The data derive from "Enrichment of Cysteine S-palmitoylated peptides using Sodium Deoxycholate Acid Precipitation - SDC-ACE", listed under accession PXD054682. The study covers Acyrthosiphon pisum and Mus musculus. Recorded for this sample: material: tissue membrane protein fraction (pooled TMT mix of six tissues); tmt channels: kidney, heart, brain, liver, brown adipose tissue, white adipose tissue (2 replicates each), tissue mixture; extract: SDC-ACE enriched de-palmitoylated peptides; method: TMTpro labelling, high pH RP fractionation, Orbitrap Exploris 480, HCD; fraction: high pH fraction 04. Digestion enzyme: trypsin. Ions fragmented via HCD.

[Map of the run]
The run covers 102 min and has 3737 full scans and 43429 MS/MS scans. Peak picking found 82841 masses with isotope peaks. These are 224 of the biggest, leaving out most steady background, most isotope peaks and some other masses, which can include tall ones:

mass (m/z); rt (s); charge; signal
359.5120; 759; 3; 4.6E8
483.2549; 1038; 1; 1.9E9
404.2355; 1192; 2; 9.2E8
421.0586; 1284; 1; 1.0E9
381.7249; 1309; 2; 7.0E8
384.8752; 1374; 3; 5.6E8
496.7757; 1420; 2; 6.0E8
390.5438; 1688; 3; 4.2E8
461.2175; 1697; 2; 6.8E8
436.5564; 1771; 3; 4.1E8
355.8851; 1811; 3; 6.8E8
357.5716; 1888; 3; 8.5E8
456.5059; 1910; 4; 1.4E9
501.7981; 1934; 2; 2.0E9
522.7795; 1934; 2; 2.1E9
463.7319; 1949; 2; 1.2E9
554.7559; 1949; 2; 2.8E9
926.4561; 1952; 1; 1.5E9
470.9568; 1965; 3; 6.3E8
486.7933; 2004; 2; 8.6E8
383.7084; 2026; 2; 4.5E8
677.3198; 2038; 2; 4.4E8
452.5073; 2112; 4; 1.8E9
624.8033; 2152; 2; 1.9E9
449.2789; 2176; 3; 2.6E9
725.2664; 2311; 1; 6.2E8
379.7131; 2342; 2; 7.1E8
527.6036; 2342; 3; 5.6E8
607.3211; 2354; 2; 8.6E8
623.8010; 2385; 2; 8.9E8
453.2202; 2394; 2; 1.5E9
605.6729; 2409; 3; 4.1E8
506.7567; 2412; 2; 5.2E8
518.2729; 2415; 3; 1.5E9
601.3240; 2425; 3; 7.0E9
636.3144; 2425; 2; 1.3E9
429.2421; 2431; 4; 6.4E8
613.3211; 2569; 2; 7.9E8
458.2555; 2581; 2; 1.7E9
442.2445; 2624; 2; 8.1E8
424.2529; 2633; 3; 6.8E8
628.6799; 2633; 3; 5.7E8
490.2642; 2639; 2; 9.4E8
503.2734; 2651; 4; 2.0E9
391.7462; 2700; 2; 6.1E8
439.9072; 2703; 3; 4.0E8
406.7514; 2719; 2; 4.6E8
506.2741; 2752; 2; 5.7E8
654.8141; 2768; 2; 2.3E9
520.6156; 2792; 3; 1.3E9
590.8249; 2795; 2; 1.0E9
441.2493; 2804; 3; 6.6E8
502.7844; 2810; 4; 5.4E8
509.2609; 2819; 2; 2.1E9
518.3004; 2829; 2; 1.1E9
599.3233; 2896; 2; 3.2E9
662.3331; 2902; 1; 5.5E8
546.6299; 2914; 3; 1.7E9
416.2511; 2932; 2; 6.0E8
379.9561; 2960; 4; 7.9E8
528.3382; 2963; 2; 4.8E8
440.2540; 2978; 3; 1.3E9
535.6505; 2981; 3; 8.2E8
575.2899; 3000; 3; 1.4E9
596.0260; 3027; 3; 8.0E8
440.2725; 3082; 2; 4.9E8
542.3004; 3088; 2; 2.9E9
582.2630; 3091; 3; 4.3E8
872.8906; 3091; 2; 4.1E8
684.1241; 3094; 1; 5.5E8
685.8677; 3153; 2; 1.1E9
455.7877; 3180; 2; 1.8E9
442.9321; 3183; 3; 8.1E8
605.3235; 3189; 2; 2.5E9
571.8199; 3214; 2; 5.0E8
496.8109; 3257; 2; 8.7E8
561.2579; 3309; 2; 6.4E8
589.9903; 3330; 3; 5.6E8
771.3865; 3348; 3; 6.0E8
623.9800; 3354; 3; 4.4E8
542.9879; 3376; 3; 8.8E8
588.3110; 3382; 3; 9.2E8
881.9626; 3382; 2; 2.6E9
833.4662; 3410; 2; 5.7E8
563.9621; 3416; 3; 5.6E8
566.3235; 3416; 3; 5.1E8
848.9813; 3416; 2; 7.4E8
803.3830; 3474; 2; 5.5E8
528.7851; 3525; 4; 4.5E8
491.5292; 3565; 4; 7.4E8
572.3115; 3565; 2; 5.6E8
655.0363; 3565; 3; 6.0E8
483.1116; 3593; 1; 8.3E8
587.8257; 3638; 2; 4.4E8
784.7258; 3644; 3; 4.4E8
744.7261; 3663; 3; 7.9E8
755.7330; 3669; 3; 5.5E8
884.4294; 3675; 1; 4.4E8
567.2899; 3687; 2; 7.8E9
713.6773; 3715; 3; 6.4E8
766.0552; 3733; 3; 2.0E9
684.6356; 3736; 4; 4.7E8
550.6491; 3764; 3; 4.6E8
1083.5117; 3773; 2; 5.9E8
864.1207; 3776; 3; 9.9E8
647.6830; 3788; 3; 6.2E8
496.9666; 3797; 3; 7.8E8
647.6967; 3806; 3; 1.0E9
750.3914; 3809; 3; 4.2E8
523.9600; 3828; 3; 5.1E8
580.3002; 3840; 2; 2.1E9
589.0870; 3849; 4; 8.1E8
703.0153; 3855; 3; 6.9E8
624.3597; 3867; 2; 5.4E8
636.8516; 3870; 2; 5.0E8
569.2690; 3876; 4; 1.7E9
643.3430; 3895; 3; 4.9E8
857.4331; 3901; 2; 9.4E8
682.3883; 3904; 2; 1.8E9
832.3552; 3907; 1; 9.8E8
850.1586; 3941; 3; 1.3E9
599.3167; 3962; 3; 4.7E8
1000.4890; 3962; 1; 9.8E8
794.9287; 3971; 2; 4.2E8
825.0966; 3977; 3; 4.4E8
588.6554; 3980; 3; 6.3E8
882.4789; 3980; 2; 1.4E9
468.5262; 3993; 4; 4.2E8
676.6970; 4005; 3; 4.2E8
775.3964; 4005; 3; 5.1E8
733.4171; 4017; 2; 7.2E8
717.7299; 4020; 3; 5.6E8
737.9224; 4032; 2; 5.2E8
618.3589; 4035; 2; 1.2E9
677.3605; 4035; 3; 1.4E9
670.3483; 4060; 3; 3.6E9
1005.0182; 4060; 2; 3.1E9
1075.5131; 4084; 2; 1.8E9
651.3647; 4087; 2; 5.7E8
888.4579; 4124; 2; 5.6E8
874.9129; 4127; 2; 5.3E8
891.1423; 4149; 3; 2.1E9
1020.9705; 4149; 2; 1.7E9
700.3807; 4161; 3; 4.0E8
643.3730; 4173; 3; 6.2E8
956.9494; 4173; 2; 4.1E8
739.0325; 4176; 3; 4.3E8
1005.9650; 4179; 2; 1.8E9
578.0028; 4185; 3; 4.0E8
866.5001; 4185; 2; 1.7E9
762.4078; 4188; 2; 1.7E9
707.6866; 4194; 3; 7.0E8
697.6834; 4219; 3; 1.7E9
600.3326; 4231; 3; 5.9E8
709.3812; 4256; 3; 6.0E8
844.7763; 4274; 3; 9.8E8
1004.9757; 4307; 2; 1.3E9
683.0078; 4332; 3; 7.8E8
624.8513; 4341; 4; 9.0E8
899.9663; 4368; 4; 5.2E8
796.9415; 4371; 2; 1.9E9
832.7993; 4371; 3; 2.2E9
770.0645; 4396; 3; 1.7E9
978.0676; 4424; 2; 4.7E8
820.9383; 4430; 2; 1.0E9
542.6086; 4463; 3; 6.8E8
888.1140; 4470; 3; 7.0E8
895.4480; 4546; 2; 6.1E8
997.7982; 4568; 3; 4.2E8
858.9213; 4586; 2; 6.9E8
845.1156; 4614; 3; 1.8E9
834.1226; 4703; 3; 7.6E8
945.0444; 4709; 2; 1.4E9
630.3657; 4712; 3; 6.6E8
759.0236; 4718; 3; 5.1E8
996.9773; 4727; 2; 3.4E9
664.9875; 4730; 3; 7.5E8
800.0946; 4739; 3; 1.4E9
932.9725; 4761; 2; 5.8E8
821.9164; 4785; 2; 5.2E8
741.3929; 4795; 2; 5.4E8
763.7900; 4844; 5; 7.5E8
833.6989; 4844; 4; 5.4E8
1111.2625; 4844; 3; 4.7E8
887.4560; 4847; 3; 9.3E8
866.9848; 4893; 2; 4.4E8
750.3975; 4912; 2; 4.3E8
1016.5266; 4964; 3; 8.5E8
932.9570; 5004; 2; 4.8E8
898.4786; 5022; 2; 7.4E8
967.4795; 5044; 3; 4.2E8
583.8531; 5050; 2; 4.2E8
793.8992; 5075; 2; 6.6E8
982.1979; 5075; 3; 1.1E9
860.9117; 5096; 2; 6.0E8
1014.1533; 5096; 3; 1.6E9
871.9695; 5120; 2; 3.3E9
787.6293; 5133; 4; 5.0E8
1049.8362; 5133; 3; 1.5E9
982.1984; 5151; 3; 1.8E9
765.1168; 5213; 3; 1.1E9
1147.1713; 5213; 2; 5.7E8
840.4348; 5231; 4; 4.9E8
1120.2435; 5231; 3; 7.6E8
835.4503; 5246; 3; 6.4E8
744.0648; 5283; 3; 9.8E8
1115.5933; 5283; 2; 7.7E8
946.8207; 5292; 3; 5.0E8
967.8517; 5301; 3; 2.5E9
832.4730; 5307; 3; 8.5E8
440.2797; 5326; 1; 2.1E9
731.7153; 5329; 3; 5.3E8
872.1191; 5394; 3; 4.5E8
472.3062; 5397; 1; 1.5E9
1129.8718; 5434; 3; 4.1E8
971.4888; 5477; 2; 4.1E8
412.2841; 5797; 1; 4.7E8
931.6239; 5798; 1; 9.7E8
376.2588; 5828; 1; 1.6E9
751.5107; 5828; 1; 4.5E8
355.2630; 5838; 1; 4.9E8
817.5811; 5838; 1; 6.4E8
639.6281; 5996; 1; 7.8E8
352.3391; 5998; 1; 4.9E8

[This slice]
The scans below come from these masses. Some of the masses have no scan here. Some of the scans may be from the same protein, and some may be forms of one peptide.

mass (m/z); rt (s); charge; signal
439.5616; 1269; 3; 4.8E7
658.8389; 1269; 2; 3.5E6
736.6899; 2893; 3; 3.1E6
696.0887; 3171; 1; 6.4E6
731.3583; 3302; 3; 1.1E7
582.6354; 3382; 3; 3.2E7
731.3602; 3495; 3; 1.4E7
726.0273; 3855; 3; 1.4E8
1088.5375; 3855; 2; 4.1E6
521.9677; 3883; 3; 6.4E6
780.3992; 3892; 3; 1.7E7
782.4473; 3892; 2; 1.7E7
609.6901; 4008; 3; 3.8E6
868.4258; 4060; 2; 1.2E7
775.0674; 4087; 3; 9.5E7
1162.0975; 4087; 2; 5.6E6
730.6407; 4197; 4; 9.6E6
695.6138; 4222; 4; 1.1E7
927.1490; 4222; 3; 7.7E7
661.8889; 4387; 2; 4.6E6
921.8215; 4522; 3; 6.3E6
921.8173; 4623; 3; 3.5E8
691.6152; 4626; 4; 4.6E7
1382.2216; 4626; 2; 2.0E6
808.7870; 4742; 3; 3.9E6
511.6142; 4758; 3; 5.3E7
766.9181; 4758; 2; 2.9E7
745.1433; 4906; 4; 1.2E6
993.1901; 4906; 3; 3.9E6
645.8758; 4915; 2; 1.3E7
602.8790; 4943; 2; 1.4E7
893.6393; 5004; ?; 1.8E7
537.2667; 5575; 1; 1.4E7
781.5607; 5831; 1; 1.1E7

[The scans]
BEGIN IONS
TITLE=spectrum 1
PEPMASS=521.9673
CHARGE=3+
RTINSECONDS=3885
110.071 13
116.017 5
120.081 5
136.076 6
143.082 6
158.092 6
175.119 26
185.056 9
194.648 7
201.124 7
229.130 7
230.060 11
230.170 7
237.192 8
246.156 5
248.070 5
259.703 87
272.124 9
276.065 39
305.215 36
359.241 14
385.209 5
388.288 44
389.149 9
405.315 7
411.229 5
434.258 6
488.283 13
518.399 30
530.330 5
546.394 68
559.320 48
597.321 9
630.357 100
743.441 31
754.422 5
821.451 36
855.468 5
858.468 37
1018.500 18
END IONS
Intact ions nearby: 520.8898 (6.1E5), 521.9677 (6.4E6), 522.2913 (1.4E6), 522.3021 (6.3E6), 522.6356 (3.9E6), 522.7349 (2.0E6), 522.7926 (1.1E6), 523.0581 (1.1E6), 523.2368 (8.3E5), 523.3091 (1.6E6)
Candidate: K[TMTpro]IC[Carbamidomethyl]DIAAELAR
Assignment confidence: probable, 95%
What each peak is:
143.082 → internal AA
158.092 → y(1)-17
175.119 → y(1)
229.130 → y(2)-17
246.156 → y(2)
248.070 → internal C[Carbamidomethyl]D-28
272.124 → internal AAE
276.065 → internal C[Carbamidomethyl]D
305.215 → whole tag
359.241 → y(3)
385.209 → internal IAAE
389.149 → internal IC[Carbamidomethyl]D
405.315 → a(1)
411.229 → b(4)^2+
488.283 → y(4)
518.399 → a(2)
546.394 → b(2)
559.320 → y(5)
630.357 → y(6)
743.441 → y(7)
821.451 → b(4)
858.468 → y(8)
1018.500 → y(9)

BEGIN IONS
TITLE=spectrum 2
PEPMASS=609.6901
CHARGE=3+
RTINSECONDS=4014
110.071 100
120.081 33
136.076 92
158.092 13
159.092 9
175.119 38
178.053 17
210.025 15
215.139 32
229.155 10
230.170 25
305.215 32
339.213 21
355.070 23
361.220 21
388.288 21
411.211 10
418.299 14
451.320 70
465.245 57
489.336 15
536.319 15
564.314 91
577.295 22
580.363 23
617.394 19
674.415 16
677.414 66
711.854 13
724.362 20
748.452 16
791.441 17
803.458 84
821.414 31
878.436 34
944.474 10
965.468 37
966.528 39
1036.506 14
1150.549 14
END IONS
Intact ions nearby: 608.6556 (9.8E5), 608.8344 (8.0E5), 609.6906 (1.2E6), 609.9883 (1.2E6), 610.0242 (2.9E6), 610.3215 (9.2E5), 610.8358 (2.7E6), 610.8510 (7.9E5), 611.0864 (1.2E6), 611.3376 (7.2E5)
Candidate: [TMTpro]-LAQGEYIAPEK[TMTpro]
Assignment confidence: confident, 99%
What each peak is:
136.076 → imm. Y
305.215 → whole tag
339.213 → y(3)^2+
418.299 → b(1)
451.320 → y(1)
489.336 → b(2)
580.363 → y(2)
617.394 → b(3)
674.415 → b(4)
677.414 → y(3)
748.452 → y(4)
803.458 → b(5)
966.528 → b(6)

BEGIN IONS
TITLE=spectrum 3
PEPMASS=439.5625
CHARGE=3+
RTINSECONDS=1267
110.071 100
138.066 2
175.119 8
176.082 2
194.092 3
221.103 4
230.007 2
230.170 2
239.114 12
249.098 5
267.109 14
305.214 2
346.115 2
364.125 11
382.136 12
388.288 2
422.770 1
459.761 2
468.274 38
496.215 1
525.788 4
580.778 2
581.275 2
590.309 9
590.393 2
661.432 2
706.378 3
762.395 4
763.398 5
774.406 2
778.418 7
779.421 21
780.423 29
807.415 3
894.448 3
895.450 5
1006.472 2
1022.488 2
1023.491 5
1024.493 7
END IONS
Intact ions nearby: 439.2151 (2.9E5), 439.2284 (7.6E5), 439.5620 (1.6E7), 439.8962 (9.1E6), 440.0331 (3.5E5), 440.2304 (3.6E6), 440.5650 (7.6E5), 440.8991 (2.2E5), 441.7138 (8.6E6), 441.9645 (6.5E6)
Candidate: HEDPC[Carbamidomethyl]AK[TMTpro]R
Assignment confidence: confident, 98%
What each peak is:
110.071 → imm. H
175.119 → y(1)
239.114 → a(2)
249.098 → b(2)-18
267.109 → b(2)
305.214 → whole tag
364.125 → b(3)-18
382.136 → b(3)
459.761 → y(5)-17^2+
468.274 → y(5)^2+
525.788 → y(6)^2+
590.309 → y(7)^2+
590.393 → y(2)-17
661.432 → y(3)-17

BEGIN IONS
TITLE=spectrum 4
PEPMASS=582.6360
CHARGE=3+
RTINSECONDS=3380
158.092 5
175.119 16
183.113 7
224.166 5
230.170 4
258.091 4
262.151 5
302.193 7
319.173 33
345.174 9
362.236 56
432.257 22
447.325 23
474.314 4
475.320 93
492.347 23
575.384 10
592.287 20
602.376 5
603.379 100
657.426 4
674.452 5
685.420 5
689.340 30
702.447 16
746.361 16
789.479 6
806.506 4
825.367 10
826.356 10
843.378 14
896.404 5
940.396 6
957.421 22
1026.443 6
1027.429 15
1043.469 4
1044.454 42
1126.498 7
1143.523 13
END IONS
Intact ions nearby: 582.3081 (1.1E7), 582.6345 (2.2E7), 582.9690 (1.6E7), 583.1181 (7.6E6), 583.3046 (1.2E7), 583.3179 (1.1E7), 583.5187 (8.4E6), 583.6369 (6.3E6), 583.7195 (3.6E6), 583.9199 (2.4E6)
Candidate: [TMTpro]-GIQVSNN[Ammonia-loss]GPC[Carbamidomethyl]LGSR
Assignment confidence: likely, 75%
What each peak is:
158.092 → y(1)-17
175.119 → y(1)
258.091 → internal PC[Carbamidomethyl]
262.151 → y(2)
319.173 → y(3)
345.174 → y(6)^2+
362.236 → b(1)
432.257 → y(4)
447.325 → a(2)
475.320 → b(2)
575.384 → a(3)
592.287 → y(5)
603.379 → b(3)
674.452 → a(4)
685.420 → b(4)-17
689.340 → y(6)
702.447 → b(4)
746.361 → y(7)
789.479 → b(5)
825.367 → y(8)-18
826.356 → y(8)-17
843.378 → y(8)
940.396 → y(9)-17
957.421 → y(9)
1026.443 → y(10)-18
1027.429 → y(10)-17
1044.454 → y(10)
1126.498 → y(11)-17
1143.523 → y(11)

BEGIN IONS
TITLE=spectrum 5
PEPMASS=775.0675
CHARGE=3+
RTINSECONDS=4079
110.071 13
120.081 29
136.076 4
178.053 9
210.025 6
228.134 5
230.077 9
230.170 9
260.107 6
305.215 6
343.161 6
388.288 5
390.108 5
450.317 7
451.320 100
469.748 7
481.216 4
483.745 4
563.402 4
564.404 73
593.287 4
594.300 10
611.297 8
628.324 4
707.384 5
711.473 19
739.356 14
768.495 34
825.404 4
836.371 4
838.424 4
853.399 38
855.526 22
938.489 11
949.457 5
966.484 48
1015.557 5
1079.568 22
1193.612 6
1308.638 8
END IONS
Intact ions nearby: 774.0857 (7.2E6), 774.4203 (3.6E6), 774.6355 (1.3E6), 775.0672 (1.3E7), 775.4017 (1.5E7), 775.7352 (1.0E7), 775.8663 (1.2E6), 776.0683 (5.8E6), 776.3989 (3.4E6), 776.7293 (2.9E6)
Candidate: GAMITHQNIINDC[Carbamidomethyl]SGFIK[TMTpro]
Assignment confidence: confident, 99%
What each peak is:
110.071 → imm. H
120.081 → imm. F
228.134 → internal NI
230.077 → internal ND
260.107 → b(3)
305.215 → whole tag
343.161 → internal IND
390.108 → internal NDC[Carbamidomethyl]
451.320 → y(1)
481.216 → internal THQN
483.745 → b(9)^2+
564.404 → y(2)
593.287 → b(6)-18
611.297 → b(6)
711.473 → y(3)
739.356 → b(7)
768.495 → y(4)
825.404 → a(8)
836.371 → b(8)-17
853.399 → b(8)
855.526 → y(5)
938.489 → a(9)
949.457 → b(9)-17
966.484 → b(9)
1015.557 → y(6)
1079.568 → b(10)
1193.612 → b(11)
1308.638 → b(12)

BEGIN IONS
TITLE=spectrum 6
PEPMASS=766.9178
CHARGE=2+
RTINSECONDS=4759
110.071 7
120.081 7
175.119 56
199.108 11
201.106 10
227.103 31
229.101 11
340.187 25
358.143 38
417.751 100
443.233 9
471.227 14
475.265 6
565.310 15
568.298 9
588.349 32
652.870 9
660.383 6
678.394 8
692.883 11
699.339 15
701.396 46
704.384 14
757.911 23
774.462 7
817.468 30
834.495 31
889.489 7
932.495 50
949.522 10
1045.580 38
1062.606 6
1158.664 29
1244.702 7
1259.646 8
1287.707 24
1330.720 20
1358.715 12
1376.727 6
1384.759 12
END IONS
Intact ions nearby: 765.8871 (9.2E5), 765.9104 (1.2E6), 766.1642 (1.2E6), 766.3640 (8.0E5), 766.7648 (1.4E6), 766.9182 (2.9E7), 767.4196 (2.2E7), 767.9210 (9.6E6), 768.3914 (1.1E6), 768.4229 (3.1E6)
Candidate: MPELIDIRQYVR
Assignment confidence: confident, 99%
What each peak is:
175.119 → y(1)
199.108 → internal PE-28
201.106 → a(2)
227.103 → internal PE
229.101 → b(2)
340.187 → internal PEL
358.143 → b(3)
417.751 → y(6)^2+
443.233 → a(4)
471.227 → b(4)
475.265 → y(7)^2+
565.310 → y(4)
568.298 → internal PELID
588.349 → y(9)^2+
652.870 → y(10)^2+
692.883 → y(11)-17^2+
699.339 → b(6)
701.396 → y(11)^2+
704.384 → y(5)-17
757.911 → prec-18^2+
817.468 → y(6)-17
834.495 → y(6)
932.495 → y(7)-17
949.522 → y(7)
1045.580 → y(8)-17
1062.606 → y(8)
1158.664 → y(9)-17
1259.646 → b(10)
1287.707 → y(10)-17
1330.720 → a(11)
1358.715 → b(11)
1384.759 → y(11)-17

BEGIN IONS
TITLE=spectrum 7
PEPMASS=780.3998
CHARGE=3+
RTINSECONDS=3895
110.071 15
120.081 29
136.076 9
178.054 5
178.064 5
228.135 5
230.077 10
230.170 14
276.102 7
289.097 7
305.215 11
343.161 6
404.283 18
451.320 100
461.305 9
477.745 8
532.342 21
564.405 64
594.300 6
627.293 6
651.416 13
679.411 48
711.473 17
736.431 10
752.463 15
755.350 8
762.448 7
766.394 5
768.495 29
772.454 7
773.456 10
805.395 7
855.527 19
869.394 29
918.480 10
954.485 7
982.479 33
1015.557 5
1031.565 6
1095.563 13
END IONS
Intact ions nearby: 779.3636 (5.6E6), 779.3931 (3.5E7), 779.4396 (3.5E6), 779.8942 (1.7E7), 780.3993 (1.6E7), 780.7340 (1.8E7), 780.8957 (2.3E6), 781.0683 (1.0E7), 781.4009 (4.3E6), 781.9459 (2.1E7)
Compared with scan 5, this peptide measures about 16.00 Da heavier. The peaks in common include that scan's y(1), y(2), y(3), y(4), y(5) and y(6). Shifted by that mass: scan 5's b(3) to 276.102, b(6) to 627.293, b(7) to 755.350, b(8) to 869.394, b(9) to 982.479.
Candidate: GAM[Oxidation]ITHQNIINDC[Carbamidomethyl]SGFIK[TMTpro]
Assignment confidence: confident, 99%
What each peak is:
110.071 → imm. H
120.081 → imm. F
228.135 → internal NI
230.077 → internal ND
276.102 → b(3)
305.215 → whole tag
343.161 → internal IND
451.320 → y(1)
564.405 → y(2)
627.293 → b(6)
711.473 → y(3)
755.350 → b(7)
768.495 → y(4)
805.395 → b(8)-64
855.527 → y(5)
869.394 → b(8)
918.480 → b(9)-64
954.485 → a(9)
982.479 → b(9)
1015.557 → y(6)
1031.565 → b(10)-64
1095.563 → b(10)

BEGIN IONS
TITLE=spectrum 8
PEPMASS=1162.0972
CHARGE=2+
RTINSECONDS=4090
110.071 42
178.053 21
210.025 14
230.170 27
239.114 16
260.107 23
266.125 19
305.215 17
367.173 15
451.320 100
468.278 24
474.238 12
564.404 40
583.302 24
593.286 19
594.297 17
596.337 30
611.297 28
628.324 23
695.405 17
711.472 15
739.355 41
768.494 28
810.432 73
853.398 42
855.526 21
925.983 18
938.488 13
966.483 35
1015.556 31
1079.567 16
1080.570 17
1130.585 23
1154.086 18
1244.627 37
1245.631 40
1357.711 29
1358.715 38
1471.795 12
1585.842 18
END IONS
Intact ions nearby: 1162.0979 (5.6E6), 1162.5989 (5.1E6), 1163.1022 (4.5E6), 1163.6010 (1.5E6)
The same neutral mass as scan 5, at another charge and at about the same time. The peaks in common include scan 5's b(9), b(10), y(1), y(2), y(3), y(4), y(5) and y(6).
Candidate: GAMITHQNIINDC[Carbamidomethyl]SGFIK[TMTpro]
Assignment confidence: confident, 99%
What each peak is:
110.071 → imm. H
239.114 → internal TH
260.107 → b(3)
266.125 → internal HQ
305.215 → whole tag
367.173 → internal THQ
451.320 → y(1)
474.238 → b(5)
564.404 → y(2)
583.302 → a(6)
593.286 → b(6)-18
611.297 → b(6)
711.472 → y(3)
739.355 → b(7)
768.494 → y(4)
853.398 → b(8)
855.526 → y(5)
938.488 → a(9)
966.483 → b(9)
1015.556 → y(6)
1079.567 → b(10)
1080.570 → b(10) isotope
1130.585 → y(7)
1244.627 → y(8)
1245.631 → y(8) isotope
1357.711 → y(9)
1358.715 → y(9) isotope

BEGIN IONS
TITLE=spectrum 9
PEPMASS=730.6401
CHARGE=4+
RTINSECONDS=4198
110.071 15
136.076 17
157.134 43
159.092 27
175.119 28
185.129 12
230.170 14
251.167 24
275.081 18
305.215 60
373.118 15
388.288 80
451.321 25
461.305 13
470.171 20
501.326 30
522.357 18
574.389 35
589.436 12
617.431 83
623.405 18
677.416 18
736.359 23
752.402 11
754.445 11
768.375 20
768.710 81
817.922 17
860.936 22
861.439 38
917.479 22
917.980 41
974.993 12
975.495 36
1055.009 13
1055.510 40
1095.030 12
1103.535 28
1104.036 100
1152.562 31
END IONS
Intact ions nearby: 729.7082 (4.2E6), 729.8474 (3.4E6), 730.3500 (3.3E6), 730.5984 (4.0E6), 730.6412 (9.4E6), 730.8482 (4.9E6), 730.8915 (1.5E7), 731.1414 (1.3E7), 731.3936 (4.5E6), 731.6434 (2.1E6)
Candidate: ALK[TMTpro]PPC[Carbamidomethyl]DLSMQSVEIAGTTDGIRR
Assignment confidence: probable, 90%
What each peak is:
157.134 → a(2)
175.119 → y(1)
185.129 → b(2)
251.167 → y(4)^2+
305.215 → whole tag
373.118 → internal PC[Carbamidomethyl]D
470.171 → internal PPC[Carbamidomethyl]D
501.326 → y(4)
589.436 → a(3)
617.431 → b(3)
768.375 → y(21)^3+
860.936 → y(16)^2+
861.439 → y(16)^2+ isotope
917.479 → y(17)^2+
917.980 → y(17)^2+ isotope
974.993 → y(18)^2+
1055.009 → y(19)^2+
1095.030 → y(20)-17^2+
1103.535 → y(20)^2+

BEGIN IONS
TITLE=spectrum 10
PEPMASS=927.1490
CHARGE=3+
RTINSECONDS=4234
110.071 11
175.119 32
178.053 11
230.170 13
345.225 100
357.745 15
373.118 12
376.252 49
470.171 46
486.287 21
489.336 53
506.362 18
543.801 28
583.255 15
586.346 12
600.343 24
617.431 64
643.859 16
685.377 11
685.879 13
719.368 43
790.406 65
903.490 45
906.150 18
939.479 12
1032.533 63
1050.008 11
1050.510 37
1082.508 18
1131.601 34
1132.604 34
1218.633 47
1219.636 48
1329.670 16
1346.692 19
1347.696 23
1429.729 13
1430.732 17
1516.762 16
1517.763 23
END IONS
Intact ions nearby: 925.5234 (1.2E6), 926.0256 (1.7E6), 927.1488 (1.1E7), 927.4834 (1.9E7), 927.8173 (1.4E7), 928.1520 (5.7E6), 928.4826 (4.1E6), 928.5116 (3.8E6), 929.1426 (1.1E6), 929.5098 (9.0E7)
Candidate: ALK[TMTpro]PPC[Carbamidomethyl]DLSM[Oxidation]QSVEIAGTTDGIR
Assignment confidence: confident, 99%
What each peak is:
175.119 → y(1)
345.225 → y(3)
357.745 → b(4)^2+
373.118 → internal PC[Carbamidomethyl]D
470.171 → internal PPC[Carbamidomethyl]D
486.287 → b(6)^2+
543.801 → b(7)^2+
583.255 → internal PPC[Carbamidomethyl]DL
600.343 → b(8)^2+
617.431 → b(3)
643.859 → b(9)^2+
719.368 → y(7)
790.406 → y(8)
903.490 → y(9)
1032.533 → y(10)
1131.601 → y(11)
1132.604 → y(11) isotope
1218.633 → y(12)
1219.636 → y(12) isotope
1329.670 → y(13)-17
1346.692 → y(13)
1347.696 → y(13) isotope
1429.729 → y(14)-64
1430.732 → y(14)-64 isotope
1516.762 → y(15)-64
1517.763 → y(15)-64 isotope

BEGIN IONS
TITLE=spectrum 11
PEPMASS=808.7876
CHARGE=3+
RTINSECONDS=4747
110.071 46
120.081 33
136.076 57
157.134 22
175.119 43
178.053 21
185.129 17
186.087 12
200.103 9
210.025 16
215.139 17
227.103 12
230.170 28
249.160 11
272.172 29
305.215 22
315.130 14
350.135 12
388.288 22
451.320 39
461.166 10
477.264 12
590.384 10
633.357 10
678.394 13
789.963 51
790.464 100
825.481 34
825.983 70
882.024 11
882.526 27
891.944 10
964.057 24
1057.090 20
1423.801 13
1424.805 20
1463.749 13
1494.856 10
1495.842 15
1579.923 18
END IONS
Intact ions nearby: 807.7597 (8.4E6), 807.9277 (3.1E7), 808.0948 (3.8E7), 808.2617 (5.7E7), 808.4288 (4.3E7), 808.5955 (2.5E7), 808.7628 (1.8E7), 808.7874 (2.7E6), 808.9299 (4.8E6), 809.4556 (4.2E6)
Candidate: LAQGEYIAPEK[TMTpro]IENIYLR
Assignment confidence: probable, 90%
What each peak is:
136.076 → imm. Y
157.134 → a(2)
175.119 → y(1)
185.129 → b(2)
305.215 → whole tag
315.130 → internal QGE
350.135 → internal GEY
678.394 → y(5)
789.963 → y(10)^2+
825.481 → y(11)^2+
882.024 → y(12)^2+

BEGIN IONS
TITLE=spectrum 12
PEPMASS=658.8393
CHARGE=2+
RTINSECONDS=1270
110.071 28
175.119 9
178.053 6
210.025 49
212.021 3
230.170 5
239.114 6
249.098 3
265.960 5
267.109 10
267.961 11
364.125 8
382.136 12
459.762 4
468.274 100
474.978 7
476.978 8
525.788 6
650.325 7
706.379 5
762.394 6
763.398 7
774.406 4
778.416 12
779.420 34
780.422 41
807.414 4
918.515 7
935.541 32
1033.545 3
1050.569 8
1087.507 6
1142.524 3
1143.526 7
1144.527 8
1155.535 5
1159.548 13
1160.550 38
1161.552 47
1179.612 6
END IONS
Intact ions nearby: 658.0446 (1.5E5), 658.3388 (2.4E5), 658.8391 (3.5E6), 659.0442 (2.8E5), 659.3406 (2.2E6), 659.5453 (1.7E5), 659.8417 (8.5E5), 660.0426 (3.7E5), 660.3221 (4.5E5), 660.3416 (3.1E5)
Same neutral mass as scan 3, at another charge and at about the same time. Shared peaks include that scan's b(2), b(3), y(1), y(5)^2+ and y(6)^2+.
Candidate: HEDPC[Carbamidomethyl]AK[TMTpro]R
Assignment confidence: probable, 95%
What each peak is:
110.071 → imm. H
175.119 → y(1)
239.114 → a(2)
249.098 → b(2)-18
267.109 → b(2)
364.125 → b(3)-18
382.136 → b(3)
459.762 → y(5)-17^2+
468.274 → y(5)^2+
525.788 → y(6)^2+
650.325 → prec-17^2+
918.515 → y(5)-17
935.541 → y(5)
1033.545 → y(6)-17
1050.569 → y(6)
1179.612 → y(7)

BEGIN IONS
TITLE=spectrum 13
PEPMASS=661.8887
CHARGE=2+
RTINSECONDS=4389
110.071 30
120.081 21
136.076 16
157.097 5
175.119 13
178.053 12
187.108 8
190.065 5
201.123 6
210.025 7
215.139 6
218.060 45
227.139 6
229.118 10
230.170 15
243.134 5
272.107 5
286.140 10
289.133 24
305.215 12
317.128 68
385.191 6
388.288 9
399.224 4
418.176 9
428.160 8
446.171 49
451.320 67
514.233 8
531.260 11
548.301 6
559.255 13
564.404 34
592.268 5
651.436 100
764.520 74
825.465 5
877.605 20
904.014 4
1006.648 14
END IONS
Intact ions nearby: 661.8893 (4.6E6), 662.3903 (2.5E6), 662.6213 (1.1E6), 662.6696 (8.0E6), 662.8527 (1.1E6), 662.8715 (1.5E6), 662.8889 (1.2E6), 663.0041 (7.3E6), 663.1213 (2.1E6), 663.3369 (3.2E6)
Candidate: C[Carbamidomethyl]GVEIISLK[TMTpro]
Assignment confidence: confident, 99%
What each peak is:
157.097 → internal GV
190.065 → a(2)
201.123 → internal IS
215.139 → internal EI-28
218.060 → b(2)
229.118 → internal VE
243.134 → internal EI
286.140 → internal GVE
289.133 → a(3)
305.215 → whole tag
317.128 → b(3)
399.224 → internal GVEI
418.176 → a(4)
428.160 → b(4)-18
446.171 → b(4)
451.320 → y(1)
531.260 → a(5)
559.255 → b(5)
564.404 → y(2)
651.436 → y(3)
764.520 → y(4)
877.605 → y(5)
1006.648 → y(6)

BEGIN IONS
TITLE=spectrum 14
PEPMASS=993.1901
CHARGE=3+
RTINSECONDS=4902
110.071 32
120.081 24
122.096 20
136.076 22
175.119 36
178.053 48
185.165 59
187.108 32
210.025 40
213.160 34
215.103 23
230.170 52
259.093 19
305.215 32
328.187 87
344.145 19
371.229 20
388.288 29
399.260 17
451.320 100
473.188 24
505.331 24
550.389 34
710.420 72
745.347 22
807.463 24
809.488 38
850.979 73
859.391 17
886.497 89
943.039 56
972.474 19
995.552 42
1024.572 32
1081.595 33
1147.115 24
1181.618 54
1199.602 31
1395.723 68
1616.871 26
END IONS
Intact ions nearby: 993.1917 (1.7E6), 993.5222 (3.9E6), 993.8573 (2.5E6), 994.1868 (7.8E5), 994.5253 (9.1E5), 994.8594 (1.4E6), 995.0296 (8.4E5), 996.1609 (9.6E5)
Candidate: LVDVEEMNYLASK[TMTpro]GEGEVC[Carbamidomethyl]VK[TMTpro]
Assignment confidence: confident, 99%
What each peak is:
136.076 → imm. Y
185.165 → a(2)
187.108 → internal VD-28
213.160 → b(2)
215.103 → internal VD
259.093 → internal EE
305.215 → whole tag
328.187 → b(3)
344.145 → internal DVE
451.320 → y(1)
473.188 → internal DVEE
550.389 → y(2)
710.420 → y(3)
807.463 → y(9)^2+
809.488 → y(4)
850.979 → y(10)^2+
886.497 → y(11)^2+
943.039 → y(12)^2+
995.552 → y(6)
1024.572 → y(13)^2+
1081.595 → y(14)^2+
1147.115 → y(15)^2+
1181.618 → y(8)

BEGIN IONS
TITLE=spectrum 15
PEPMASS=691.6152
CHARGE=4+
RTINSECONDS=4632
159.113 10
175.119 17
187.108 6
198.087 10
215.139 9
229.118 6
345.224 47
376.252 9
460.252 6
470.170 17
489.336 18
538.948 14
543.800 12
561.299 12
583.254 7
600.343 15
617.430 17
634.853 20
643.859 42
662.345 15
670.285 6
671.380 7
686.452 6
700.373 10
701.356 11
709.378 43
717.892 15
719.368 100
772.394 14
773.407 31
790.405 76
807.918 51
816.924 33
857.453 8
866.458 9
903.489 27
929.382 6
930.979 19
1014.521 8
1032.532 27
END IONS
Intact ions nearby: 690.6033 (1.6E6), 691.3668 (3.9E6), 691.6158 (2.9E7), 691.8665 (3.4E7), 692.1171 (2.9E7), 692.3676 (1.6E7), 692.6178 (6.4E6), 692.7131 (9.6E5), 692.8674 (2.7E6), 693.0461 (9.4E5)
Against scan 10, the neutral mass is about 15.99 Da lighter. Recurring here: scan 10's b(8)^2+, b(9)^2+, y(1), y(3), y(7), y(8), y(9) and y(10).
Candidate: ALK[TMTpro]PPC[Carbamidomethyl]DLSMQSVEIAGTTDGIR
Assignment confidence: confident, 99%
What each peak is:
159.113 → internal SV-28
175.119 → y(1)
187.108 → internal SV
229.118 → internal DL
345.224 → y(3)
460.252 → y(4)
470.170 → internal PPC[Carbamidomethyl]D
543.800 → b(7)^2+
561.299 → y(5)
583.254 → internal PPC[Carbamidomethyl]DL
600.343 → b(8)^2+
617.430 → b(3)
634.853 → b(9)-18^2+
643.859 → b(9)^2+
662.345 → y(6)
670.285 → internal PPC[Carbamidomethyl]DLS
700.373 → b(10)-18^2+
701.356 → y(7)-18
709.378 → b(10)^2+
719.368 → y(7)
772.394 → y(8)-18
773.407 → b(11)^2+
790.405 → y(8)
807.918 → b(12)-18^2+
816.924 → b(12)^2+
857.453 → b(13)-18^2+
866.458 → b(13)^2+
903.489 → y(9)
930.979 → b(14)^2+
1014.521 → y(10)-18
1032.532 → y(10)

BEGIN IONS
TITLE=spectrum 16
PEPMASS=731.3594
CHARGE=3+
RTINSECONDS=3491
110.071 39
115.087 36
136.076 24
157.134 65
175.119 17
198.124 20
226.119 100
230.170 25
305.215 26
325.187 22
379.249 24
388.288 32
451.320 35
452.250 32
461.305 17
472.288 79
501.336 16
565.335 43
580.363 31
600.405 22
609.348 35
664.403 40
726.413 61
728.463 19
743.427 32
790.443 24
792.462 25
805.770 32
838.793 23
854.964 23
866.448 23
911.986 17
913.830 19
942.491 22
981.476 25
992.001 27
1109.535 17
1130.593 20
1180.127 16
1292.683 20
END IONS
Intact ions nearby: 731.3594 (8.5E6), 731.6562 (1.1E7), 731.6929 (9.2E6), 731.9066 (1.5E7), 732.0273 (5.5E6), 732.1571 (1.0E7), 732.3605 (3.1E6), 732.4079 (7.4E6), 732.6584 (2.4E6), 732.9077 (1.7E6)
Candidate: [TMTpro]-M[Oxidation]LVQC[Carbamidomethyl]MQDQEHPSIR
Assignment confidence: confident, 99%
What each peak is:
110.071 → imm. H
175.119 → y(1)
305.215 → whole tag
452.250 → b(1)
472.288 → y(4)
501.336 → b(2)-64
565.335 → b(2)
600.405 → b(3)-64
609.348 → y(5)
664.403 → b(3)
728.463 → b(4)-64
792.462 → b(4)
866.448 → y(7)
981.476 → y(8)
1109.535 → y(9)

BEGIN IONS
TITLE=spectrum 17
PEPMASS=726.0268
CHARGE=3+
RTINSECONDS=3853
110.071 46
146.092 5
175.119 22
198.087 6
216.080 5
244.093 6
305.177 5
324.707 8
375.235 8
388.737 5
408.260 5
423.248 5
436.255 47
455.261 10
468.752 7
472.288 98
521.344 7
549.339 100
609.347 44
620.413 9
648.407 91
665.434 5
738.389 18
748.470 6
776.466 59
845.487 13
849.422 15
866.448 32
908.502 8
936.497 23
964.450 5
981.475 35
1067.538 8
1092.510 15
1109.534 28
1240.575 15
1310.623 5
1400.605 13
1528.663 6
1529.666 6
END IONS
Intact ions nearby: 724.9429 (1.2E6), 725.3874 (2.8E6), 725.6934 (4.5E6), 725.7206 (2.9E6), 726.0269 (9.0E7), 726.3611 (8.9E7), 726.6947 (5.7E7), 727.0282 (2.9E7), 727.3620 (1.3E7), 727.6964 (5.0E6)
Against scan 16, this peptide measures about 16.00 Da lighter. Shared peaks include scan 16's y(1), y(4), y(5), y(7), y(8) and y(9). Moved by the same mass: scan 16's b(1) to 436.255, b(2) to 549.339, b(3) to 648.407, b(4) to 776.466.
Candidate: [TMTpro]-MLVQC[Carbamidomethyl]MQDQEHPSIR
Assignment confidence: confident, 99%
What each peak is:
110.071 → imm. H
175.119 → y(1)
244.093 → internal QD
305.177 → y(5)^2+
375.235 → y(3)
408.260 → a(1)
436.255 → b(1)
455.261 → y(4)-17
472.288 → y(4)
521.344 → a(2)
549.339 → b(2)
609.347 → y(5)
620.413 → a(3)
648.407 → b(3)
738.389 → y(6)
748.470 → a(4)
776.466 → b(4)
849.422 → y(7)-17
866.448 → y(7)
908.502 → a(5)
936.497 → b(5)
964.450 → y(8)-17
981.475 → y(8)
1067.538 → b(6)
1092.510 → y(9)-17
1109.534 → y(9)
1240.575 → y(10)
1310.623 → b(8)
1400.605 → y(11)
1528.663 → y(12)
1529.666 → y(12) isotope

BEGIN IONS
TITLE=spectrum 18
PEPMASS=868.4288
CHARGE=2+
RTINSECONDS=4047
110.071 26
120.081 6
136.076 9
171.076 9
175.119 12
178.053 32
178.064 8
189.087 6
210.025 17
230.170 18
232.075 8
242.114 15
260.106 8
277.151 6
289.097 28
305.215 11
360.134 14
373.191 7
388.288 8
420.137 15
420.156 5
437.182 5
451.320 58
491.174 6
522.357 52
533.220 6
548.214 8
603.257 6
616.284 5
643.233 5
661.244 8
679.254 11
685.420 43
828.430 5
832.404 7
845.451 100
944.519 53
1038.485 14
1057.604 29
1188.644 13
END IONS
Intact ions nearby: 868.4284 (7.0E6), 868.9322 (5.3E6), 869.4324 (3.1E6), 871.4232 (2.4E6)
Candidate: STAC[Carbamidomethyl]QMLVC[Carbamidomethyl]YAK[TMTpro]
Assignment confidence: confident, 99%
What each peak is:
136.076 → imm. Y
171.076 → b(2)-18
189.087 → b(2)
232.075 → internal AC[Carbamidomethyl]
242.114 → b(3)-18
260.106 → internal QM
289.097 → internal C[Carbamidomethyl]Q
305.215 → whole tag
360.134 → internal AC[Carbamidomethyl]Q
373.191 → internal QML
420.137 → internal C[Carbamidomethyl]QM
420.156 → b(4)
451.320 → y(1)
491.174 → internal AC[Carbamidomethyl]QM
522.357 → y(2)
533.220 → internal C[Carbamidomethyl]QML
548.214 → b(5)
661.244 → b(6)-18
679.254 → b(6)
685.420 → y(3)
828.430 → y(4)-17
845.451 → y(4)
944.519 → y(5)
1057.604 → y(6)
1188.644 → y(7)

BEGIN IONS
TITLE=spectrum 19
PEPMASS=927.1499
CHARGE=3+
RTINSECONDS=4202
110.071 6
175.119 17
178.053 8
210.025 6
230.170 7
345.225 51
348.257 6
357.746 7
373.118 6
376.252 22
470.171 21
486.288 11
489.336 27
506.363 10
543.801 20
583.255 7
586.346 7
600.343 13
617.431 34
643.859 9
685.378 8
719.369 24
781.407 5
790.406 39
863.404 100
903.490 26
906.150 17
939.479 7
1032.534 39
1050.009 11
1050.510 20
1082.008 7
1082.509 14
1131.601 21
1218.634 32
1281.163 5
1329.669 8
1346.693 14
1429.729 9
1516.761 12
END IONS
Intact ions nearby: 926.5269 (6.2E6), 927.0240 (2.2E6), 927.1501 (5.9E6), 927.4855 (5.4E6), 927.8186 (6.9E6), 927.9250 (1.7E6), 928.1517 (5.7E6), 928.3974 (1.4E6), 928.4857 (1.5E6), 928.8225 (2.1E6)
Same precursor as scan 10. Shared peaks include scan 10's y(3), y(7), y(8), y(9), y(10), y(11), y(12) and y(13).
Candidate: ALK[TMTpro]PPC[Carbamidomethyl]DLSM[Oxidation]QSVEIAGTTDGIR
Assignment confidence: confident, 99%
What each peak is:
175.119 → y(1)
345.225 → y(3)
357.746 → b(4)^2+
373.118 → internal PC[Carbamidomethyl]D
470.171 → internal PPC[Carbamidomethyl]D
486.288 → b(6)^2+
543.801 → b(7)^2+
583.255 → internal PPC[Carbamidomethyl]DL
600.343 → b(8)^2+
617.431 → b(3)
643.859 → b(9)^2+
719.369 → y(7)
781.407 → b(11)^2+
790.406 → y(8)
903.490 → y(9)
1032.534 → y(10)
1050.009 → y(20)-64^2+
1050.510 → y(20)-64^2+ isotope
1082.008 → y(20)^2+
1082.509 → y(20)^2+ isotope
1131.601 → y(11)
1218.634 → y(12)
1329.669 → y(13)-17
1346.693 → y(13)
1429.729 → y(14)-64
1516.761 → y(15)-64

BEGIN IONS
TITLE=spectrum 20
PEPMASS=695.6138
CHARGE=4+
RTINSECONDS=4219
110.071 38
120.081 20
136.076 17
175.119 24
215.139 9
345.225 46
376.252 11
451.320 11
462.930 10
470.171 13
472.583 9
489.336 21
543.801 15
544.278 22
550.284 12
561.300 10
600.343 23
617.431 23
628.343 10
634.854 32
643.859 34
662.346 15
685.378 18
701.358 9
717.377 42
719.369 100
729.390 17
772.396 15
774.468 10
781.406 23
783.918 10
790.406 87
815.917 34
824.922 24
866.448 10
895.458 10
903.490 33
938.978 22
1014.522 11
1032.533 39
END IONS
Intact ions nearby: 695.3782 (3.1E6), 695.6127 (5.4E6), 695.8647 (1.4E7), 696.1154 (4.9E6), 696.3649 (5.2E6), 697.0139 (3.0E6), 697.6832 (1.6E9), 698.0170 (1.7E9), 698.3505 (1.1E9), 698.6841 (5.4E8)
The same neutral mass as scan 10, at another charge and at about the same time. The peaks in common include that scan's b(8)^2+, b(9)^2+, y(1), y(3), y(7), y(8), y(9) and y(10).
Candidate: ALK[TMTpro]PPC[Carbamidomethyl]DLSM[Oxidation]QSVEIAGTTDGIR
Assignment confidence: confident, 99%
What each peak is:
175.119 → y(1)
345.225 → y(3)
470.171 → internal PPC[Carbamidomethyl]D
543.801 → b(7)^2+
544.278 → y(5)-17
561.300 → y(5)
600.343 → b(8)^2+
617.431 → b(3)
634.854 → b(9)-18^2+
643.859 → b(9)^2+
662.346 → y(6)
701.358 → y(7)-18
717.377 → b(10)^2+
719.369 → y(7)
772.396 → y(8)-18
781.406 → b(11)^2+
790.406 → y(8)
815.917 → b(12)-18^2+
824.922 → b(12)^2+
903.490 → y(9)
938.978 → b(14)^2+
1014.522 → y(10)-18
1032.533 → y(10)

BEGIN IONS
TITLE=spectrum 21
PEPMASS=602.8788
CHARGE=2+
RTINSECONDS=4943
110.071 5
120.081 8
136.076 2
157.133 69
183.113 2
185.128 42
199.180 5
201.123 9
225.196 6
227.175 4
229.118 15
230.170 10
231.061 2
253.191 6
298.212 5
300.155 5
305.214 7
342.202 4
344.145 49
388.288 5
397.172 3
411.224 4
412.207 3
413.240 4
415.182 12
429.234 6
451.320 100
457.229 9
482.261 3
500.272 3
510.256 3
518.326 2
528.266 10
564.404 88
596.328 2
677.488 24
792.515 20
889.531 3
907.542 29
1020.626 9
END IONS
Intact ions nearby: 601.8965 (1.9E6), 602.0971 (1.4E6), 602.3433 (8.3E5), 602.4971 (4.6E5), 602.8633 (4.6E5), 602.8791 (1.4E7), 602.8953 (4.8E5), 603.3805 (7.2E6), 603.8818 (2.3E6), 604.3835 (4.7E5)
Candidate: AILDDLLK[TMTpro]
Assignment confidence: confident, 99%
What each peak is:
157.133 → a(2)
185.128 → b(2)
199.180 → internal IL-28
201.123 → internal LD-28
227.175 → internal IL
229.118 → internal LD
231.061 → internal DD
298.212 → b(3)
305.214 → whole tag
342.202 → internal ILD
344.145 → internal LDD
413.240 → b(4)
451.320 → y(1)
457.229 → internal ILDD
500.272 → a(5)
510.256 → b(5)-18
528.266 → b(5)
564.404 → y(2)
677.488 → y(3)
792.515 → y(4)
889.531 → y(5)-18
907.542 → y(5)
1020.626 → y(6)

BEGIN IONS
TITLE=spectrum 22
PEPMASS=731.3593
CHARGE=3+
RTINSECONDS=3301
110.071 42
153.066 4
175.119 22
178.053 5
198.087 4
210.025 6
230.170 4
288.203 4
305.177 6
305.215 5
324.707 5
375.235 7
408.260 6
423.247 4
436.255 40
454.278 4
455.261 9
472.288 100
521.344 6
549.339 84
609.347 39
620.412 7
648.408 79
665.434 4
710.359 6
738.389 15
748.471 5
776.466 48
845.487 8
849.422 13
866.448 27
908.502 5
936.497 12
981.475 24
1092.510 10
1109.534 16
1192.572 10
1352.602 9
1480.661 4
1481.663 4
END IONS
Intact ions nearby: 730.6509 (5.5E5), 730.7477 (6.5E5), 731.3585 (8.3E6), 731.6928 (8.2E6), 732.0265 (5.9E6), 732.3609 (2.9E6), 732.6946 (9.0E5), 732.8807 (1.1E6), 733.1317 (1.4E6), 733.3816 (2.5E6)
Same precursor as scan 16, but 3 min earlier. A modification may sit on another residue here, which would move the fragments between the two sites. Shared peaks include that scan's y(1), y(4), y(5), y(7), y(8) and y(9).
Candidate: [TMTpro]-MLVQC[Carbamidomethyl]M[Oxidation]QDQEHPSIR
Assignment confidence: confident, 99%
What each peak is:
110.071 → imm. H
175.119 → y(1)
288.203 → y(2)
305.177 → y(5)^2+
305.215 → whole tag
375.235 → y(3)
408.260 → a(1)
436.255 → b(1)
454.278 → y(4)-18
455.261 → y(4)-17
472.288 → y(4)
521.344 → a(2)
549.339 → b(2)
609.347 → y(5)
620.412 → a(3)
648.408 → b(3)
738.389 → y(6)
748.471 → a(4)
776.466 → b(4)
849.422 → y(7)-17
866.448 → y(7)
908.502 → a(5)
936.497 → b(5)
981.475 → y(8)
1092.510 → y(9)-17
1109.534 → y(9)
1192.572 → y(10)-64
1352.602 → y(11)-64
1480.661 → y(12)-64
1481.663 → y(12)-64 isotope

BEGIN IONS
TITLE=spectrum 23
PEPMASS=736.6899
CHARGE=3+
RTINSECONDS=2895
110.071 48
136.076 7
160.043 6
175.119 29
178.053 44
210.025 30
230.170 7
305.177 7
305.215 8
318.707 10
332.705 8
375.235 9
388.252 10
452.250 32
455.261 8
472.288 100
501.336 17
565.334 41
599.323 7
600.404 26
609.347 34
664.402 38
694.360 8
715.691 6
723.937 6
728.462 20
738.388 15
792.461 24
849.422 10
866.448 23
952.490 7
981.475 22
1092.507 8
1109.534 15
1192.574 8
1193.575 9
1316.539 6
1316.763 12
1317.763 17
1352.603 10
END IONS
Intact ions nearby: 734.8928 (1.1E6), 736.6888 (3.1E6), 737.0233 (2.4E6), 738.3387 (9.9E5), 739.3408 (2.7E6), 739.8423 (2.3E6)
Compared with scan 16, this peptide measures about 15.99 Da heavier. The peaks in common include scan 16's b(3), b(4), y(1), y(4), y(5), y(7), y(8) and y(9).
Candidate: [TMTpro]-M[Oxidation]LVQC[Carbamidomethyl]M[Oxidation]QDQEHPSIR
Assignment confidence: confident, 99%
What each peak is:
110.071 → imm. H
175.119 → y(1)
305.177 → y(5)^2+
305.215 → whole tag
375.235 → y(3)
452.250 → b(1)
455.261 → y(4)-17
472.288 → y(4)
501.336 → b(2)-64
565.334 → b(2)
600.404 → b(3)-64
609.347 → y(5)
664.402 → b(3)
728.462 → b(4)-64
738.388 → y(6)
792.461 → b(4)
849.422 → y(7)-17
866.448 → y(7)
952.490 → b(5)
981.475 → y(8)
1092.507 → y(9)-17
1109.534 → y(9)
1192.574 → y(10)-64
1193.575 → y(10)-64 isotope
1352.603 → y(11)-64

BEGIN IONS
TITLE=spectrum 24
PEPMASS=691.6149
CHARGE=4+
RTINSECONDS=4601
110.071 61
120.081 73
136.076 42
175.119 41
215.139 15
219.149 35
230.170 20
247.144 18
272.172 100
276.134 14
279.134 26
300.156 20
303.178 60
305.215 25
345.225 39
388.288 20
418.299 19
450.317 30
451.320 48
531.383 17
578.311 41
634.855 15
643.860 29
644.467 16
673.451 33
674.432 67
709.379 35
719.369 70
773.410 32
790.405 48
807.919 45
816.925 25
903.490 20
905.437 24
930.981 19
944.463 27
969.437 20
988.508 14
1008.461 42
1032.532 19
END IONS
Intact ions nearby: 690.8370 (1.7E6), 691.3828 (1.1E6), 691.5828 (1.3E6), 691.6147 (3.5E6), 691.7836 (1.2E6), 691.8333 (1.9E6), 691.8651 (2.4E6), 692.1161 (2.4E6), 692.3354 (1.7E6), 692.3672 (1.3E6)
Same precursor as scan 15. Shared peaks include scan 15's b(12)^2+, b(14)^2+, y(1), y(3), y(7), y(8), y(9) and y(10).
Candidate: ALK[TMTpro]PPC[Carbamidomethyl]DLSMQSVEIAGTTDGIR
Assignment confidence: probable, 90%
What each peak is:
175.119 → y(1)
305.215 → whole tag
345.225 → y(3)
634.855 → b(9)-18^2+
643.860 → b(9)^2+
709.379 → b(10)^2+
719.369 → y(7)
773.410 → b(11)^2+
790.405 → y(8)
807.919 → b(12)-18^2+
816.925 → b(12)^2+
903.490 → y(9)
930.981 → b(14)^2+
1032.532 → y(10)

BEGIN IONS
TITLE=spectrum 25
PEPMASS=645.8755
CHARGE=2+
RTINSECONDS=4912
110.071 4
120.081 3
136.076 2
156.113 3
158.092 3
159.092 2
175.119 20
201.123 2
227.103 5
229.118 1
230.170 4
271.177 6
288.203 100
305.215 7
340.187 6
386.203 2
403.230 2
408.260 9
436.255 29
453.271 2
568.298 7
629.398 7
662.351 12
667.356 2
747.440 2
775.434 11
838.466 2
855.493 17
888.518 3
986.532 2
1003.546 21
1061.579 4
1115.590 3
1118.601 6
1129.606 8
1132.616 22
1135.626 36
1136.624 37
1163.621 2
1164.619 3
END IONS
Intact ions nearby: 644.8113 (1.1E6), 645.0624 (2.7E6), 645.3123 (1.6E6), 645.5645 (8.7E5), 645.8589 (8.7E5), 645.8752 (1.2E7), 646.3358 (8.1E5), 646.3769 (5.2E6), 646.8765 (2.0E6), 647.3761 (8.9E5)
Candidate: [TMTpro]-MPELIDIR
Assignment confidence: confident, 99%
What each peak is:
158.092 → y(1)-17
175.119 → y(1)
201.123 → internal ID-28
227.103 → internal PE
229.118 → internal ID
271.177 → y(2)-17
288.203 → y(2)
305.215 → whole tag
340.187 → internal PEL
386.203 → y(3)-17
403.230 → y(3)
408.260 → a(1)
436.255 → b(1)
453.271 → internal PELI
568.298 → internal PELID
629.398 → y(5)
662.351 → b(3)
747.440 → a(4)
775.434 → b(4)
838.466 → y(7)-17
855.493 → y(7)
888.518 → b(5)
1003.546 → b(6)

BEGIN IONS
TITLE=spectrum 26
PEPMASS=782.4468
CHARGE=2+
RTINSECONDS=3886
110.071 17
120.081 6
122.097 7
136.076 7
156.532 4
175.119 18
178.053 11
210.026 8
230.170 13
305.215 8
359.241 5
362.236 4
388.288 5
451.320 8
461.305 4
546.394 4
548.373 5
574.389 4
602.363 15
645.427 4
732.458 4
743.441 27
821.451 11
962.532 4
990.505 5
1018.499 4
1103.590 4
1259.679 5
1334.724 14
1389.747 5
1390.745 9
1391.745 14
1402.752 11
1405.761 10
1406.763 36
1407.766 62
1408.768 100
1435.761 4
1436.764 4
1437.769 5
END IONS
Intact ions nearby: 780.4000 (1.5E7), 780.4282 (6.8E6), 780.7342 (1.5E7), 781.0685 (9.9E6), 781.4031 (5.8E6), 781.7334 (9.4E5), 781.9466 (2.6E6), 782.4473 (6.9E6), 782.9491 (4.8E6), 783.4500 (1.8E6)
Candidate: K[TMTpro]IC[Carbamidomethyl]DIAAELAR
Assignment confidence: possible, 45%
Other possibilities: [TMTpro]-KIC[Carbamidomethyl]DIAAELAR, unlikely, 15%
The fragments leave the site open.
What each peak is, taking the likeliest candidate:
175.119 → y(1)
305.215 → whole tag
359.241 → y(3)
546.394 → b(2)
743.441 → y(7)
821.451 → b(4)
1018.499 → y(9)

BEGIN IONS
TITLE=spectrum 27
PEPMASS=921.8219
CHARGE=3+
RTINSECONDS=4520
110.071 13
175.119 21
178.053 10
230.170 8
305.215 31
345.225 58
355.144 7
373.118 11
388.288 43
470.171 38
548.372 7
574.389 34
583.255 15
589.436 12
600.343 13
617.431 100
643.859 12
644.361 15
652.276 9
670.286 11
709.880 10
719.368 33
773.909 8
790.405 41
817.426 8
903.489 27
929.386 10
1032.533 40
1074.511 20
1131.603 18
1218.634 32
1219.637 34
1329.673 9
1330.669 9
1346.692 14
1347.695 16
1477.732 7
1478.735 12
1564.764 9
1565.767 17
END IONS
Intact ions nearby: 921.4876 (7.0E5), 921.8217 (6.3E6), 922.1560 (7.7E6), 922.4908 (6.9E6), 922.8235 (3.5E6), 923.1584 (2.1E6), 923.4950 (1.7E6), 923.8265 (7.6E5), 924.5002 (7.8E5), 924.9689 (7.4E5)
The same neutral mass as scan 15, in a different charge state, but 2 min earlier. The peaks in common include that scan's b(8)^2+, b(9)^2+, y(1), y(3), y(7), y(8), y(9) and y(10).
Candidate: ALK[TMTpro]PPC[Carbamidomethyl]DLSMQSVEIAGTTDGIR
Assignment confidence: confident, 99%
What each peak is:
175.119 → y(1)
305.215 → whole tag
345.225 → y(3)
355.144 → internal PPC[Carbamidomethyl]
373.118 → internal PC[Carbamidomethyl]D
470.171 → internal PPC[Carbamidomethyl]D
583.255 → internal PPC[Carbamidomethyl]DL
589.436 → a(3)
600.343 → b(8)^2+
617.431 → b(3)
643.859 → b(9)^2+
644.361 → b(9)^2+ isotope
670.286 → internal PPC[Carbamidomethyl]DLS
719.368 → y(7)
790.405 → y(8)
903.489 → y(9)
1032.533 → y(10)
1131.603 → y(11)
1218.634 → y(12)
1219.637 → y(12) isotope
1329.673 → y(13)-17
1330.669 → y(13)-17 isotope
1346.692 → y(13)
1347.695 → y(13) isotope
1477.732 → y(14)
1478.735 → y(14) isotope
1564.764 → y(15)

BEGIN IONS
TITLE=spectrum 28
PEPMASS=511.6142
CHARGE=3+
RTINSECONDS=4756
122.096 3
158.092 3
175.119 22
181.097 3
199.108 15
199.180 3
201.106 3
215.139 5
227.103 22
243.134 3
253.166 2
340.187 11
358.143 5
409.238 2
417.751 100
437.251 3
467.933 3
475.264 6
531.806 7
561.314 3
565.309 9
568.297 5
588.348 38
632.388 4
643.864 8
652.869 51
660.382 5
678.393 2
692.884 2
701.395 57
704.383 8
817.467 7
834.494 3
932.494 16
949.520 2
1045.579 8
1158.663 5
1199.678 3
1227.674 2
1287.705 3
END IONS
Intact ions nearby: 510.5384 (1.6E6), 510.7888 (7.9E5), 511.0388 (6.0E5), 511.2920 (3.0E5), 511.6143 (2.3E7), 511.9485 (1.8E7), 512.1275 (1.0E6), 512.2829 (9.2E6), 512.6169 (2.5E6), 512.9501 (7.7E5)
Same neutral mass as scan 6, in a different charge state and at about the same time. Recurring here: scan 6's y(4), y(6), y(6)^2+, y(7), y(7)^2+, y(9)^2+, y(10)^2+ and y(11)^2+.
Candidate: MPELIDIRQYVR
Assignment confidence: confident, 99%
What each peak is:
158.092 → y(1)-17
175.119 → y(1)
199.108 → internal PE-28
201.106 → a(2)
215.139 → internal EL-28
227.103 → internal PE
243.134 → internal EL
340.187 → internal PEL
358.143 → b(3)
409.238 → y(6)-17^2+
417.751 → y(6)^2+
437.251 → y(3)
467.933 → y(11)^3+
475.264 → y(7)^2+
531.806 → y(8)^2+
561.314 → internal IRQY
565.309 → y(4)
568.297 → internal PELID
588.348 → y(9)^2+
643.864 → y(10)-18^2+
652.869 → y(10)^2+
692.884 → y(11)-17^2+
701.395 → y(11)^2+
704.383 → y(5)-17
817.467 → y(6)-17
834.494 → y(6)
932.494 → y(7)-17
949.520 → y(7)
1045.579 → y(8)-17
1158.663 → y(9)-17
1287.705 → y(10)-17

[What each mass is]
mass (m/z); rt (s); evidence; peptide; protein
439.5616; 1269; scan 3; HEDPC[Carbamidomethyl]AK[TMTpro]R; Ipo5 (or a close relative)
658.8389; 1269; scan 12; HEDPC[Carbamidomethyl]AK[TMTpro]R; Ipo5 (or a close relative)
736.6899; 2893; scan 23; [TMTpro]-M[Oxidation]LVQC[Carbamidomethyl]M[Oxidation]QDQEHPSIR; Ipo5
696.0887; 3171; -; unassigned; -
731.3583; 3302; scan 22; [TMTpro]-MLVQC[Carbamidomethyl]M[Oxidation]QDQEHPSIR; Ipo5
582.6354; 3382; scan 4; [TMTpro]-GIQVSNN[Ammonia-loss]GPC[Carbamidomethyl]LGSR (uncertain); Acsl1, if the peptide is right
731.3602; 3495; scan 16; [TMTpro]-M[Oxidation]LVQC[Carbamidomethyl]MQDQEHPSIR; Ipo5
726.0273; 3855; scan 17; [TMTpro]-MLVQC[Carbamidomethyl]MQDQEHPSIR; Ipo5
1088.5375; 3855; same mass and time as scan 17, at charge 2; [TMTpro]-MLVQC[Carbamidomethyl]MQDQEHPSIR; Ipo5
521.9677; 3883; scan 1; K[TMTpro]IC[Carbamidomethyl]DIAAELAR; Ipo5
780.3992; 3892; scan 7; GAM[Oxidation]ITHQNIINDC[Carbamidomethyl]SGFIK[TMTpro]; Acsl1
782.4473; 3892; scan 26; K[TMTpro]IC[Carbamidomethyl]DIAAELAR (only a guess); Ipo5, if the peptide is right
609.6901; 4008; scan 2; [TMTpro]-LAQGEYIAPEK[TMTpro]; Acsl1 (or a close relative)
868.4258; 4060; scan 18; STAC[Carbamidomethyl]QMLVC[Carbamidomethyl]YAK[TMTpro]; Ipo5
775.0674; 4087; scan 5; GAMITHQNIINDC[Carbamidomethyl]SGFIK[TMTpro]; Acsl1
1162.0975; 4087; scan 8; GAMITHQNIINDC[Carbamidomethyl]SGFIK[TMTpro]; Acsl1
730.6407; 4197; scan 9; ALK[TMTpro]PPC[Carbamidomethyl]DLSMQSVEIAGTTDGIRR; Acsl1
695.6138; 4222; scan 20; ALK[TMTpro]PPC[Carbamidomethyl]DLSM[Oxidation]QSVEIAGTTDGIR; Acsl1
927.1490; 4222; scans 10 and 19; ALK[TMTpro]PPC[Carbamidomethyl]DLSM[Oxidation]QSVEIAGTTDGIR; Acsl1
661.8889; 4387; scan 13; C[Carbamidomethyl]GVEIISLK[TMTpro]; Acsl1
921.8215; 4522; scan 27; ALK[TMTpro]PPC[Carbamidomethyl]DLSMQSVEIAGTTDGIR; Acsl1
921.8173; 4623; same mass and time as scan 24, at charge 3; ALK[TMTpro]PPC[Carbamidomethyl]DLSMQSVEIAGTTDGIR; Acsl1
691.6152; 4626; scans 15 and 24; ALK[TMTpro]PPC[Carbamidomethyl]DLSMQSVEIAGTTDGIR; Acsl1
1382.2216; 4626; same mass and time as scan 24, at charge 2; ALK[TMTpro]PPC[Carbamidomethyl]DLSMQSVEIAGTTDGIR; Acsl1
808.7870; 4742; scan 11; LAQGEYIAPEK[TMTpro]IENIYLR; Acsl1
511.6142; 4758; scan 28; MPELIDIRQYVR; Acsl1
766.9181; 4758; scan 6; MPELIDIRQYVR; Acsl1
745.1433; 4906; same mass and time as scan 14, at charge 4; LVDVEEMNYLASK[TMTpro]GEGEVC[Carbamidomethyl]VK[TMTpro]; Acsl1
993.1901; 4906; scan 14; LVDVEEMNYLASK[TMTpro]GEGEVC[Carbamidomethyl]VK[TMTpro]; Acsl1
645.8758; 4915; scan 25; [TMTpro]-MPELIDIR; Acsl1
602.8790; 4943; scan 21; AILDDLLK[TMTpro]; Acsl1
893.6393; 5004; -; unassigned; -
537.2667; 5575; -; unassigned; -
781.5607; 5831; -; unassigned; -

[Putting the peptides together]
- Scans 1, 3, 12, 16, 17, 18, 22 and 23: 4 peptides of Importin-5 (Ipo5, Q8BKC5). These scans cover residues 108-118, 176-190, 679-690 and 1053-1060 of its 1097 residues. 1 of the peptides could also come from a close relative. Scan 26 may belong here too.
- Scans 2, 5, 6, 7, 8, 9, 10, 11, 13, 14, 15, 19, 20, 21, 24, 25, 27 and 28: 10 peptides of Long-chain-fatty-acid--CoA ligase 1 (Acsl1, P41216). These scans cover residues 12-23, 50-73, 242-250, 286-303, 492-512, 563-580 and 634-641 of its 699 residues. 1 of the peptides could also come from a close relative. Scan 4 may belong here too.